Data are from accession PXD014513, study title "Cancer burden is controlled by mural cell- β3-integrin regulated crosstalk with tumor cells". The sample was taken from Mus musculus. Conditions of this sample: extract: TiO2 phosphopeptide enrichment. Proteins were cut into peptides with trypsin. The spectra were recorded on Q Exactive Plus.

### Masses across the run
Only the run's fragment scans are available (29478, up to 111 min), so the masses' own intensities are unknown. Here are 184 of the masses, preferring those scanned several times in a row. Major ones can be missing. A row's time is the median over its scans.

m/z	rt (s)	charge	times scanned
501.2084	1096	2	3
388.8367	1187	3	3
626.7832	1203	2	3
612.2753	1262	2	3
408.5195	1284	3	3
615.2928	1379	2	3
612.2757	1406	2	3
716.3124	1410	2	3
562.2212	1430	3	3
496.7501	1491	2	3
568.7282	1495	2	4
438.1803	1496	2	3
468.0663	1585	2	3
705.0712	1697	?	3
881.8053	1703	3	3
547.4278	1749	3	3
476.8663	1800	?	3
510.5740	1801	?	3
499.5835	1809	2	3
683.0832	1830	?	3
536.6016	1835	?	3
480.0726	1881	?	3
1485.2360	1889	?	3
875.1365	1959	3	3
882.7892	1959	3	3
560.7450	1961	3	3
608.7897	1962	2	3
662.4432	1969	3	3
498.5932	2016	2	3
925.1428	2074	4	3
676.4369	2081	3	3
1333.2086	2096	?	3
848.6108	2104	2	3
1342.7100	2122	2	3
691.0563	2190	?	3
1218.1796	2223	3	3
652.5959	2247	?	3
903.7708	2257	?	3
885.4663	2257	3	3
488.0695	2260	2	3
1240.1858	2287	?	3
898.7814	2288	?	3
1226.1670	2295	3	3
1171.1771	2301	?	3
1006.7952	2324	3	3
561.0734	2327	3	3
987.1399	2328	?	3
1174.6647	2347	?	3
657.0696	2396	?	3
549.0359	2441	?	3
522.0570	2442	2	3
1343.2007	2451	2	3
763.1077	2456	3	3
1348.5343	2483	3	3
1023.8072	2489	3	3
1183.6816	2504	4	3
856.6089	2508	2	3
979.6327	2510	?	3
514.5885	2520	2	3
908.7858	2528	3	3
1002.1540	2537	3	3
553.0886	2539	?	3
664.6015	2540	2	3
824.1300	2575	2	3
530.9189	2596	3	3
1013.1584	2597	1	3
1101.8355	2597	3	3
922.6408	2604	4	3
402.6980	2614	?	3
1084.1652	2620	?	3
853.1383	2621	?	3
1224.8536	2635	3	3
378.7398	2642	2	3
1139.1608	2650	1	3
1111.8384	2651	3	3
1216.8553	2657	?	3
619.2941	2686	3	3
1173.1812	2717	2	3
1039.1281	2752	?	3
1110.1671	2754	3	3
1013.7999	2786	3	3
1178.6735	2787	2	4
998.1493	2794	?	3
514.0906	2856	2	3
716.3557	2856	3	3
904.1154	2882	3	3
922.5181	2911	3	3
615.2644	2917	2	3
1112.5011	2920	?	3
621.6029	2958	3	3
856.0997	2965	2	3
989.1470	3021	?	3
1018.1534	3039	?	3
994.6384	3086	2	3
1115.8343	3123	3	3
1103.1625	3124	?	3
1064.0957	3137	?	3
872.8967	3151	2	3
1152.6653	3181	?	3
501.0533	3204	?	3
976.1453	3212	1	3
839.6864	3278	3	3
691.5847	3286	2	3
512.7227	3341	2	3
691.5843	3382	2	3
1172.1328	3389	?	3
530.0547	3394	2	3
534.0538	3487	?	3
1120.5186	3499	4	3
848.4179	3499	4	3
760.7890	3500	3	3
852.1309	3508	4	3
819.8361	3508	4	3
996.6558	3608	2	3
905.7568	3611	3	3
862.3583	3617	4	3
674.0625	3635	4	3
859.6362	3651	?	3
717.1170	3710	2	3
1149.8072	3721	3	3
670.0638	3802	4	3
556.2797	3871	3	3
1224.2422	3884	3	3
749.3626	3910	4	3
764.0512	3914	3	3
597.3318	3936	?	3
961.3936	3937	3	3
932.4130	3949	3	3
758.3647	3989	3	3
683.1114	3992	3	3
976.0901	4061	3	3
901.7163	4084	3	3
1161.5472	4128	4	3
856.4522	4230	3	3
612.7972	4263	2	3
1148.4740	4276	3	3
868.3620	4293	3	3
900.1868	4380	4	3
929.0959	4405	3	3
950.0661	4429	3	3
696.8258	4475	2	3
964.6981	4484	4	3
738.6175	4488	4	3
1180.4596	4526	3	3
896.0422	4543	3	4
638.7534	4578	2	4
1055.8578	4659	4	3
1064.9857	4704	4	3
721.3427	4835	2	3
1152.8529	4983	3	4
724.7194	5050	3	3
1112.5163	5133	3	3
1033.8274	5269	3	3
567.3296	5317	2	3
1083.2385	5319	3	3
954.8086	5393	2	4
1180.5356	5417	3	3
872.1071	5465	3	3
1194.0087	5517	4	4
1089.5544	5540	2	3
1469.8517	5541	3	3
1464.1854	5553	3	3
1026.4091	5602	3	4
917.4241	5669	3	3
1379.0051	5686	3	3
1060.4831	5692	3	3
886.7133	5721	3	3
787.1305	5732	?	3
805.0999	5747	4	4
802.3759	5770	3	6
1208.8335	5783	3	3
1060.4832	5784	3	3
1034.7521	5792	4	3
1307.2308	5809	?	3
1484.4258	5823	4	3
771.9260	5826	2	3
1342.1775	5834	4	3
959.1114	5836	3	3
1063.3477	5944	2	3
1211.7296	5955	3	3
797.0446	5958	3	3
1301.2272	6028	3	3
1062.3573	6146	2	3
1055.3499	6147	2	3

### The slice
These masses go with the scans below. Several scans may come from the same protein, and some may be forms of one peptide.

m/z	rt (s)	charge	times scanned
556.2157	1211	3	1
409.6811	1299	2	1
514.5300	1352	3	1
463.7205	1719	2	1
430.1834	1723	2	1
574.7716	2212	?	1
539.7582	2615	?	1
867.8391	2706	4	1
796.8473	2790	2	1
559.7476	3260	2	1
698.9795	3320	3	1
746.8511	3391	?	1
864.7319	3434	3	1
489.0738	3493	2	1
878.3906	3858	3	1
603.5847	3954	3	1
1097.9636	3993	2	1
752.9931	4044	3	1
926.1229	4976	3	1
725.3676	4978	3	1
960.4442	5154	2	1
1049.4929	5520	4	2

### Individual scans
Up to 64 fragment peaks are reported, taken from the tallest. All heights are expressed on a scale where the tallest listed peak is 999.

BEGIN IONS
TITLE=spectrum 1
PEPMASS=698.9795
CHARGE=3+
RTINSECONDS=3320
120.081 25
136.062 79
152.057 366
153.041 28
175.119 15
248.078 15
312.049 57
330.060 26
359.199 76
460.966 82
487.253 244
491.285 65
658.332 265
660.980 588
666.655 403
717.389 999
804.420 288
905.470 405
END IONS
Annotation: y7 = 717.39 | y9 = 905.47 | y8 = 804.42 | y7++ = 359.20 | Imm-F = 120.08 | y1 = 175.12
ID: S[+79.9663]KSDSDTLFETSPSSVATR (outside chance, 20%); or SKS[+79.9663]DSDTLFETSPSSVATR (outside chance, 15%); or SKSDS[+79.9663]DTLFETSPSSVATR (outside chance, 15%); or SKSDSDT[+79.9663]LFETSPSSVATR (outside chance, 10%); or anything else (uncertain, 40%)
From: DNA (cytosine-5)-methyltransferase (Dnmt1, Q3UHZ3), if the peptide is right

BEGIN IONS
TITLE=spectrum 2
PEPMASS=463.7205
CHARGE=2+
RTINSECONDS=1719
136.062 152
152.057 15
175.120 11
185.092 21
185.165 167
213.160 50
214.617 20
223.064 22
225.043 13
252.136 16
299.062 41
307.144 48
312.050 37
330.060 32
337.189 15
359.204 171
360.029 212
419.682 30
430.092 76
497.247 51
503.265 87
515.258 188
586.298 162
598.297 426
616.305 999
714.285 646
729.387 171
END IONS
Annotation: y6-H3PO4 = 616.31 | y6 = 714.29 | y5-H3PO4 = 515.26 | y7-H3PO4 = 729.39 | y3 = 359.20 | a2 = 185.17 | b2 = 213.16 | int(PS) = 185.09 | y4-H3PO4++ = 214.62 | y1 = 175.12
ID: VLTSS[+79.9663]PSR (probable, 90%); or VLTS[+79.9663]SPSR (outside chance, 5%)
From: Pleckstrin homology-like domain family B member 1 (Phldb1, Q6PDH0)

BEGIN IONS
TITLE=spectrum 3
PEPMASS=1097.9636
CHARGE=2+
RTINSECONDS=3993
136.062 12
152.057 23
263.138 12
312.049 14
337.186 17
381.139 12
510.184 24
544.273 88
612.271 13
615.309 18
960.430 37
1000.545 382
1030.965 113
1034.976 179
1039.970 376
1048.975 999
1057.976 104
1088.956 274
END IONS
Annotation: nothing assigned
ID: unidentified

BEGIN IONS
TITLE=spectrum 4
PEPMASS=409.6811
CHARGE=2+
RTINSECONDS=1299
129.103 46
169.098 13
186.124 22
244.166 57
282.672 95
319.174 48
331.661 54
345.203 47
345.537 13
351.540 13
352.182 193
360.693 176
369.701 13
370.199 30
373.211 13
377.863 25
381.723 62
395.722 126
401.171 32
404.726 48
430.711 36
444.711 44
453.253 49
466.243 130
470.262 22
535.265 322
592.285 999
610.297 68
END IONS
Annotation: y6-H3PO4 = 592.29 | y5-H3PO4 = 535.27 | p-H3PO4++ = 360.69 | y4 = 466.24 | y3 = 319.17 | p-NH3++ = 401.17 | b2 = 186.12 | b2-NH3 = 169.10
ID: KGS[+79.9663]FSGR (secure, 98%)
From: Pleckstrin homology-like domain family B member 1 (Phldb1, Q6PDH0)

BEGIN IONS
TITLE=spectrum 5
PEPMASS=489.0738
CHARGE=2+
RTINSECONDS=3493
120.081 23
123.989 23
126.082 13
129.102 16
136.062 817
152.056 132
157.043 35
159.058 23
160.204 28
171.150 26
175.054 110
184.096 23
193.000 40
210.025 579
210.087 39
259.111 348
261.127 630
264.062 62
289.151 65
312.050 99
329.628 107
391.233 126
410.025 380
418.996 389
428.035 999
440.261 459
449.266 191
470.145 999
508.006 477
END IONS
Annotation: nothing assigned
ID: not identified

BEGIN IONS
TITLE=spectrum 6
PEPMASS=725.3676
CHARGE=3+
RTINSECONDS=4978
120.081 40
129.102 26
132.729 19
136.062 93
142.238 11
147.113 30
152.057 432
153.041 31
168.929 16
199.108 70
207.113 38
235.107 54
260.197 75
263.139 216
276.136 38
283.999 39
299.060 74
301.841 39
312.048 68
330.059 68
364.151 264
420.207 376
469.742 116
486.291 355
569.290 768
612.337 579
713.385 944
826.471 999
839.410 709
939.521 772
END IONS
Annotation: y8-H3PO4 = 826.47 | y7-H3PO4 = 713.39 | y17-H3PO4++ = 939.52 | b10++ = 569.29 | b7 = 839.41 | y6-H3PO4 = 612.34 | b7++ = 420.21 | y4 = 486.29 | b8++ = 469.74 | y2 = 260.20 | b2 = 199.11 | Imm-F = 120.08 | int(FQ) = 276.14 | y1 = 147.11 | y1-H2O = 129.10
ID: TPFQVEHVAQLLTGS[+79.9663]PELK (secure, 98%)
From: m7GpppX diphosphatase (Dcps, Q9DAR7)

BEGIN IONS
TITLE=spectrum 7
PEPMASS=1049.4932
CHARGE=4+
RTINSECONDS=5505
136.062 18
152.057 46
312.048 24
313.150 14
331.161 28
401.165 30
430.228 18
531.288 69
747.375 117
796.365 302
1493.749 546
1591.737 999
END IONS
Annotation: y14 = 1591.74 | y14-H3PO4 = 1493.75 | y14++ = 796.37 | y14-H3PO4++ = 747.38 | y5 = 531.29 | int(PSTD) = 401.17 | b3 = 331.16 | b4 = 430.23 | b3-H2O = 313.15
ID: TTQVSTSPAHGVTVMSPSTDIFDMIPFSPISHQS[+79.9663]PTSAR (outside chance, 30%); or TTQVSTSPAHGVTVMSPSTDIFDMIPFS[+79.9663]PISHQSPTSAR (outside chance, 25%); or TTQVSTSPAHGVTVMSPSTDIFDMIPFSPIS[+79.9663]HQSPTSAR (outside chance, 5%); or anything else (uncertain, 40%)
From: PTB domain-containing engulfment adapter protein 1 (Gulp1, Q8K2A1), if the peptide is right

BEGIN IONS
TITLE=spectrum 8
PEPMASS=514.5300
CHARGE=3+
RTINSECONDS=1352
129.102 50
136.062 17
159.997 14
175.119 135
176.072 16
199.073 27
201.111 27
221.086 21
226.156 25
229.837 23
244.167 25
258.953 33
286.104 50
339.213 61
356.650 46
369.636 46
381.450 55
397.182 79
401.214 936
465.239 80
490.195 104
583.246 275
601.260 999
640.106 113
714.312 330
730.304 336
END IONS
Annotation: b5 = 601.26 | y3 = 401.21 | b6 = 730.30 | y6-H3PO4 = 714.31 | b5-H2O = 583.25 | y1 = 175.12 | b3-H2O = 397.18 | b6-H2O++ = 356.65 | y3++ = 201.11
ID: EREADEDS[+79.9663]EPER (probable, 90%)
From: Ubiquitin carboxyl-terminal hydrolase 39 (Usp39, Q3TIX9)

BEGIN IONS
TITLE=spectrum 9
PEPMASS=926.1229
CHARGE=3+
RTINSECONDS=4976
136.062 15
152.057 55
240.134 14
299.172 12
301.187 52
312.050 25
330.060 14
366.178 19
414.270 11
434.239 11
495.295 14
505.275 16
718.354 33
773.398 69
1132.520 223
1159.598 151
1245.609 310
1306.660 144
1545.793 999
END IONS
Annotation: y14 = 1545.79 | b12 = 1132.52 | y10 = 1159.60 | y11 = 1306.66 | y14++ = 773.40 | y3 = 301.19 | b5-H2O = 366.18 | int(PVVAQ) = 495.30 | int(PAA) = 240.13 | int(VAQ) = 299.17 | y4 = 414.27
ID: GGPTASS[+79.9663]PVVAQVPAAFYMQSVHLPGK (uncertain, 45%); or GGPTAS[+79.9663]SPVVAQVPAAFYMQSVHLPGK (outside chance, 10%); or GGPT[+79.9663]ASSPVVAQVPAAFYMQSVHLPGK (outside chance, 5%); or anything else (uncertain, 40%)
From: Polyhomeotic-like protein 1 (Phc1, Q64028), if the peptide is right

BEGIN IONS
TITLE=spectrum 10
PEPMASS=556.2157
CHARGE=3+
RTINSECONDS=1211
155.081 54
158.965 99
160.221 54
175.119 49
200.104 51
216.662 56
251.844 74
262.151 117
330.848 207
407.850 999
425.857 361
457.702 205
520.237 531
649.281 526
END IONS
Annotation: y4 = 520.24 | y5 = 649.28 | y2 = 262.15 | b2 = 200.10 | y1 = 175.12
ID: QAQAHGS[+79.9663]EEEEESR (probable, 90%)
From: DnaJ homolog subfamily C member 17 (Dnajc17, Q91WT4)

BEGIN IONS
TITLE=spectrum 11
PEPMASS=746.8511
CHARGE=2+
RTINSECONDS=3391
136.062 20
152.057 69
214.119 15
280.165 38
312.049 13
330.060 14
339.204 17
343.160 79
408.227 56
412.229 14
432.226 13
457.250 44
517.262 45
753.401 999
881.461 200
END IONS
Annotation: y8 = 753.40 | y9 = 881.46 | y4 = 457.25 | int(PLQ) = 339.20
ID: SFS[+79.9663]PLQPGAAPQGR (uncertain, 50%); or S[+79.9663]FSPLQPGAAPQGR (outside chance, 10%); or anything else (uncertain, 40%)
From: Autophagy-related protein 9A (Atg9a, Q68FE2), if the peptide is right

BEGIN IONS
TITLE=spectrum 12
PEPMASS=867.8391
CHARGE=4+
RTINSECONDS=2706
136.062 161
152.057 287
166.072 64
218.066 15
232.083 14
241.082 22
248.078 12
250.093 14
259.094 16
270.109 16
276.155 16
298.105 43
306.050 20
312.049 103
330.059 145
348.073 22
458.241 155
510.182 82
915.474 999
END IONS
Annotation: y8 = 915.47 | y8++ = 458.24 | b3-H2O = 298.11 | int(EE-H2O) = 241.08 | y2 = 276.16 | int(EE) = 259.09
ID: EGEET[+79.9663]EGS[+79.9663]EEEDRENDKAEETPNESVLEK (outside chance, 30%); or EGEETEGS[+79.9663]EEEDRENDKAEET[+79.9663]PNESVLEK (outside chance, 20%); or EGEET[+79.9663]EGSEEEDRENDKAEET[+79.9663]PNESVLEK (outside chance, 10%); or anything else (uncertain, 40%)
From: Nuclear autoantigenic sperm protein (Nasp, Q99MD9), if the peptide is right

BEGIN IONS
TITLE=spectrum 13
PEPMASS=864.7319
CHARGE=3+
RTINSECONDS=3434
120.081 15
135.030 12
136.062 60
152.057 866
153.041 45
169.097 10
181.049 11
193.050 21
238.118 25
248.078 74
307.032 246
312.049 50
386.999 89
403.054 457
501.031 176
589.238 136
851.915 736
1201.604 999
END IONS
Annotation: nothing assigned
ID: unassigned

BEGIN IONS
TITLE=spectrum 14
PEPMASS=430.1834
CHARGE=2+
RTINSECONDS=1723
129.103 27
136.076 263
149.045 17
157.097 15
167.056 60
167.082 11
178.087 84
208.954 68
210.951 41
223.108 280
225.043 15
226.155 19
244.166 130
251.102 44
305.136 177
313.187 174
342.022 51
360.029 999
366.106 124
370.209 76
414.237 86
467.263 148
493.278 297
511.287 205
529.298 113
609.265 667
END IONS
Annotation: y5 = 609.27 | a2 = 223.11 | Imm-Y = 136.08 | y5-H3PO4 = 511.29 | y5++ = 305.14 | y3-H3PO4 = 313.19 | y2 = 244.17 | int(PTS[+79.9663]) = 366.11 | y4-H3PO4 = 414.24 | b2 = 251.10 | y1-H2O = 129.10 | y2-H2O = 226.16
ID: YSPTS[+79.9663]PK (probable, 95%)
From: DNA-directed RNA polymerase II subunit RPB1 (Polr2a, P08775)

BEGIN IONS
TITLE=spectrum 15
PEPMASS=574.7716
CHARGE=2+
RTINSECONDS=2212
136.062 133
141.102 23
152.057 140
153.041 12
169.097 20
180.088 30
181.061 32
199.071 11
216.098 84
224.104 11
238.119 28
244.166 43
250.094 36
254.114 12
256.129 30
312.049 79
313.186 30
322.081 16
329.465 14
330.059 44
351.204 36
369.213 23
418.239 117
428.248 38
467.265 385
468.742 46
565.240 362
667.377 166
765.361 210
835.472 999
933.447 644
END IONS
Annotation: y9-H3PO4 = 835.47 | y9 = 933.45 | y5-H3PO4 = 467.27 | y5 = 565.24 | y7 = 765.36 | y7-H3PO4 = 667.38 | y9-H3PO4++ = 418.24 | b2 = 216.10 | y2 = 244.17 | y3-H3PO4 = 313.19 | int(PAS) = 256.13 | int(PAS-H2O) = 238.12 | int(PA-CO) = 141.10 | int(PASI) = 369.21 | int(PA) = 169.10 | int(PGS[+79.9663]) = 322.08 | b2-NH3 = 199.07
ID: SQPASIPGS[+79.9663]PK (secure, 99%)
From: Pleckstrin homology-like domain family B member 1 (Phldb1, Q6PDH0)

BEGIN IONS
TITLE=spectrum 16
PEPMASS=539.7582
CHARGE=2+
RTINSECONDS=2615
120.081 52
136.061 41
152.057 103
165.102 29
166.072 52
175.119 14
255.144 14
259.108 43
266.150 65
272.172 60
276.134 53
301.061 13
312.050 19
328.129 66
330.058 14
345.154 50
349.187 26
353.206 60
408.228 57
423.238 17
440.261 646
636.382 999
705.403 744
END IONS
Annotation: y6 = 636.38 | y7-H3PO4 = 705.40 | y4 = 440.26 | int(PAP) = 266.15 | y2 = 272.17 | y7-H3PO4++ = 353.21 | b2 = 276.13 | Imm-F = 120.08 | b3-H3PO4 = 345.15 | b2-NH3 = 259.11 | y4-NH3 = 423.24 | y1 = 175.12 | y2-NH3 = 255.14
ID: FQS[+79.9663]PVPAPR (secure, 99%)
From: Pleckstrin homology-like domain family B member 1 (Phldb1, Q6PDH0)

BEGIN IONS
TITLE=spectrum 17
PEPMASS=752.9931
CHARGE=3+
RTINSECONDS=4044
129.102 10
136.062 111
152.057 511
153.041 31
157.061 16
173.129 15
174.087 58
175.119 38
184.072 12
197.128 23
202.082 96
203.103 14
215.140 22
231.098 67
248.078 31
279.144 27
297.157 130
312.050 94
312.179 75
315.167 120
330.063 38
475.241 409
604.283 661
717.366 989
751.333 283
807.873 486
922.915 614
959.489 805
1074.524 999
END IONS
Annotation: y8 = 1074.52 | y5 = 717.37 | y7 = 959.49 | y4 = 604.28 | y15-H3PO4++ = 922.92 | y13-H3PO4++ = 807.87 | y3 = 475.24 | y12-H3PO4++ = 751.33 | b3-H2O = 297.16 | b3 = 315.17 | b2 = 202.08 | y2 = 312.18 | int(TE) = 231.10 | a2 = 174.09 | y1 = 175.12 | int(IT-H2O) = 197.13 | int(IT) = 215.14 | int(TE-CO) = 203.10 | b2-H2O = 184.07
ID: NSITEIS[+79.9663]DNEDELLEYHR (secure, 99%)
From: Pleckstrin homology-like domain family B member 1 (Phldb1, Q6PDH0)

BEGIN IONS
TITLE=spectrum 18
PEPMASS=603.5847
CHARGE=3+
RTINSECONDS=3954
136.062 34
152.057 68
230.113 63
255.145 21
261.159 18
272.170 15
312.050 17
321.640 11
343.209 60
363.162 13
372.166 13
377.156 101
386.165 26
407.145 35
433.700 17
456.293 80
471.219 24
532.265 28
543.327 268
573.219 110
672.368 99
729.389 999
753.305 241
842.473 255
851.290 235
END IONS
Annotation: y7 = 729.39 | y5 = 543.33 | y8 = 842.47 | y6 = 672.37 | y4 = 456.29 | y3 = 343.21 | b3-H3PO4 = 407.15 | y2-NH3 = 255.15 | y2 = 272.17
ID: T[+79.9663]RS[+79.9663]PS[+79.9663]PTLGESLAPR (favoured, 80%); or anything else (outside chance, 20%)
From: Pleckstrin homology-like domain family B member 1 (Phldb1, Q6PDH0), if the peptide is right

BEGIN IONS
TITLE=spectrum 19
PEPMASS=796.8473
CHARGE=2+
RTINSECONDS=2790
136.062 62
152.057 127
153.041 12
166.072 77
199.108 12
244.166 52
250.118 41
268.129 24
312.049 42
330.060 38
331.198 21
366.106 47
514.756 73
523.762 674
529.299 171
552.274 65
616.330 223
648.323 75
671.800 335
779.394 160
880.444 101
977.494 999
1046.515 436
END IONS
Annotation: y9 = 977.49 | y10-H3PO4++ = 523.76 | y10-H3PO4 = 1046.52 | y12++ = 671.80 | y6 = 616.33 | y5 = 529.30 | y7 = 779.39 | y8 = 880.44 | y2 = 244.17 | int(PTS[+79.9663]) = 366.11 | y3 = 331.20 | int(PT) = 199.11
ID: YSPTS[+79.9663]PTYSPTSPK (secure, 98%)
From: DNA-directed RNA polymerase II subunit RPB1 (Polr2a, P08775)

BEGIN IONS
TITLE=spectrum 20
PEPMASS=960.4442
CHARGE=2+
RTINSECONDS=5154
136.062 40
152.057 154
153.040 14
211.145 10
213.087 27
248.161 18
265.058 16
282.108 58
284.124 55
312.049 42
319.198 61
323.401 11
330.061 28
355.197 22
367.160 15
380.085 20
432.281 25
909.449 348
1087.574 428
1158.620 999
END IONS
Annotation: y11 = 1158.62 | y10 = 1087.57 | y3 = 319.20 | b3-H3PO4 = 282.11 | int(PDA) = 284.12 | int(PD) = 213.09 | y4 = 432.28 | int(SGPL) = 355.20 | b3 = 380.09 | y2 = 248.16 | b2 = 265.06 | int(PL) = 211.15
ID: S[+79.9663]PDPDAVADSGPLWLATK (probable, 90%)
From: Ubiquitin carboxyl-terminal hydrolase 19 (Usp19, A0A991ELD7)

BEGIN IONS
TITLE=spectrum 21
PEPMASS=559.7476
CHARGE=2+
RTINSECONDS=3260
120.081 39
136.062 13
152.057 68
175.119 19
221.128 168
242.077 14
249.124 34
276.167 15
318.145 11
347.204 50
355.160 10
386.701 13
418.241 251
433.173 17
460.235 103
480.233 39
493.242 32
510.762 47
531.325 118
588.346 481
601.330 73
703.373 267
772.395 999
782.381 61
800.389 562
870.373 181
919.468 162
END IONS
Annotation: y8-H3PO4 = 772.40 | y6 = 588.35 | y7 = 703.37 | y4 = 418.24 | y8 = 870.37 | a2 = 221.13 | y9-H3PO4 = 919.47 | y5 = 531.33 | y9-H3PO4++ = 460.24 | y3 = 347.20 | p-H3PO4++ = 510.76 | Imm-F = 120.08 | b2 = 249.12 | y1 = 175.12 | b4-H3PO4 = 433.17 | y2 = 276.17 | y8-H3PO4++ = 386.70 | b3-H3PO4 = 318.15
ID: TFS[+79.9663]DGLAATR (secure, 99%)
From: Pleckstrin homology-like domain family B member 1 (Phldb1, Q6PDH0)

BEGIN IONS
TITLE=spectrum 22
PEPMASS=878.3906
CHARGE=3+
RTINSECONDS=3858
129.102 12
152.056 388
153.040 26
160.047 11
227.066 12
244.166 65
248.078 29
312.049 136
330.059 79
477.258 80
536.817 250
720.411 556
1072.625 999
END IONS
Annotation: y10 = 1072.63 | y6 = 720.41 | y10++ = 536.82 | int(PNHK) = 477.26 | y2 = 244.17 | y1-H2O = 129.10
ID: VPS[+79.9663]YDSFDYEDYPAALPNHKPK (outside chance, 20%); or VPSYDS[+79.9663]FDYEDYPAALPNHKPK (outside chance, 15%); or VPSY[+79.9663]DSFDYEDYPAALPNHKPK (outside chance, 10%); or VPSYDSFDY[+79.9663]EDYPAALPNHKPK (outside chance, 5%); or anything else (uncertain, 50%)
From: Protein C-ets-1 (Ets1, P27577), if the peptide is right

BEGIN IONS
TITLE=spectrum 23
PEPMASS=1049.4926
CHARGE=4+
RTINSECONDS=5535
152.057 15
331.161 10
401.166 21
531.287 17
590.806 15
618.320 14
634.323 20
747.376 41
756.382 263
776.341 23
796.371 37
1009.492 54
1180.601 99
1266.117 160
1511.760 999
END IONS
Annotation: y14 = 1511.76 | y14++ = 756.38 | y23++ = 1266.12 | y11 = 1180.60 | y18++ = 1009.49 | y14-H2O++ = 747.38 | int(PSTD) = 401.17 | y12++ = 634.32 | y5 = 531.29 | y11++ = 590.81 | b3 = 331.16
ID: TTQVSTS[+79.9663]PAHGVTVMSPSTDIFDMIPFSPISHQSPTSAR (outside chance, 25%); or TTQVSTSPAHGVTVMS[+79.9663]PSTDIFDMIPFSPISHQSPTSAR (outside chance, 20%); or TTQVS[+79.9663]TSPAHGVTVMSPSTDIFDMIPFSPISHQSPTSAR (outside chance, 5%); or anything else (uncertain, 50%)
From: PTB domain-containing engulfment adapter protein 1 (Gulp1, Q8K2A1), if the peptide is right

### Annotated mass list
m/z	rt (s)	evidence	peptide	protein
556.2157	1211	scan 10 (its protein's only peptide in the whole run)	QAQAHGS[+79.9663]EEEEESR	Dnajc17 (rests on one peptide)
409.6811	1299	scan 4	KGS[+79.9663]FSGR	Phldb1
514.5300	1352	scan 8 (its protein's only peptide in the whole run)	EREADEDS[+79.9663]EPER	Usp39 (rests on one peptide)
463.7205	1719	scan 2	VLTSS[+79.9663]PSR (site uncertain)	Phldb1
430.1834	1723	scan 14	YSPTS[+79.9663]PK	Polr2a
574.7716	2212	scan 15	SQPASIPGS[+79.9663]PK	Phldb1
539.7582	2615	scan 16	FQS[+79.9663]PVPAPR	Phldb1
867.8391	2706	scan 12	EGEET[+79.9663]EGS[+79.9663]EEEDRENDKAEETPNESVLEK (only a guess)	Nasp, if the peptide is right
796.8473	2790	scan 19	YSPTS[+79.9663]PTYSPTSPK	Polr2a
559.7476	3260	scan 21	TFS[+79.9663]DGLAATR	Phldb1
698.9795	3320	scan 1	S[+79.9663]KSDSDTLFETSPSSVATR (only a guess)	Dnmt1, if the peptide is right
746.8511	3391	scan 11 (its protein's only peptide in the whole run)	SFS[+79.9663]PLQPGAAPQGR (uncertain)	Atg9a, if the peptide is right (rests on one peptide)
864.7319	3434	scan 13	no label	-
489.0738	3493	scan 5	no label	-
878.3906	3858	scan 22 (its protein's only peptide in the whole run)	VPS[+79.9663]YDSFDYEDYPAALPNHKPK (only a guess)	Ets1, if the peptide is right (rests on one peptide)
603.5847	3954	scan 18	T[+79.9663]RS[+79.9663]PS[+79.9663]PTLGESLAPR (uncertain)	Phldb1, if the peptide is right
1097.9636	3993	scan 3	no label	-
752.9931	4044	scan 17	NSITEIS[+79.9663]DNEDELLEYHR	Phldb1
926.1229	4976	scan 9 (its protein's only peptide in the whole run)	GGPTASS[+79.9663]PVVAQVPAAFYMQSVHLPGK (only a guess)	Phc1, if the peptide is right (rests on one peptide)
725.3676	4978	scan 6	TPFQVEHVAQLLTGS[+79.9663]PELK	Dcps
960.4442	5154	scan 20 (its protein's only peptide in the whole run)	S[+79.9663]PDPDAVADSGPLWLATK	Usp19 (rests on one peptide)
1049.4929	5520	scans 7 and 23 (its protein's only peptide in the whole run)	TTQVSTSPAHGVTVMSPSTDIFDMIPFSPISHQS[+79.9663]PTSAR (only a guess)	Gulp1, if the peptide is right (rests on one peptide)

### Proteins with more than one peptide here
- Scans 2, 4, 15, 16, 17 and 21: 6 peptides of Pleckstrin homology-like domain family B member 1 (Phldb1, Q6PDH0). These scans cover residues 374-393, 416-423, 429-438, 533-539 and 579-596 of its 1371 residues. Scan 18 may belong here too.
- Scans 14 and 19: 2 peptides of DNA-directed RNA polymerase II subunit RPB1 (Polr2a, P08775). These scans cover residues 1832-1838 and 1909-1922 of its 1970 residues.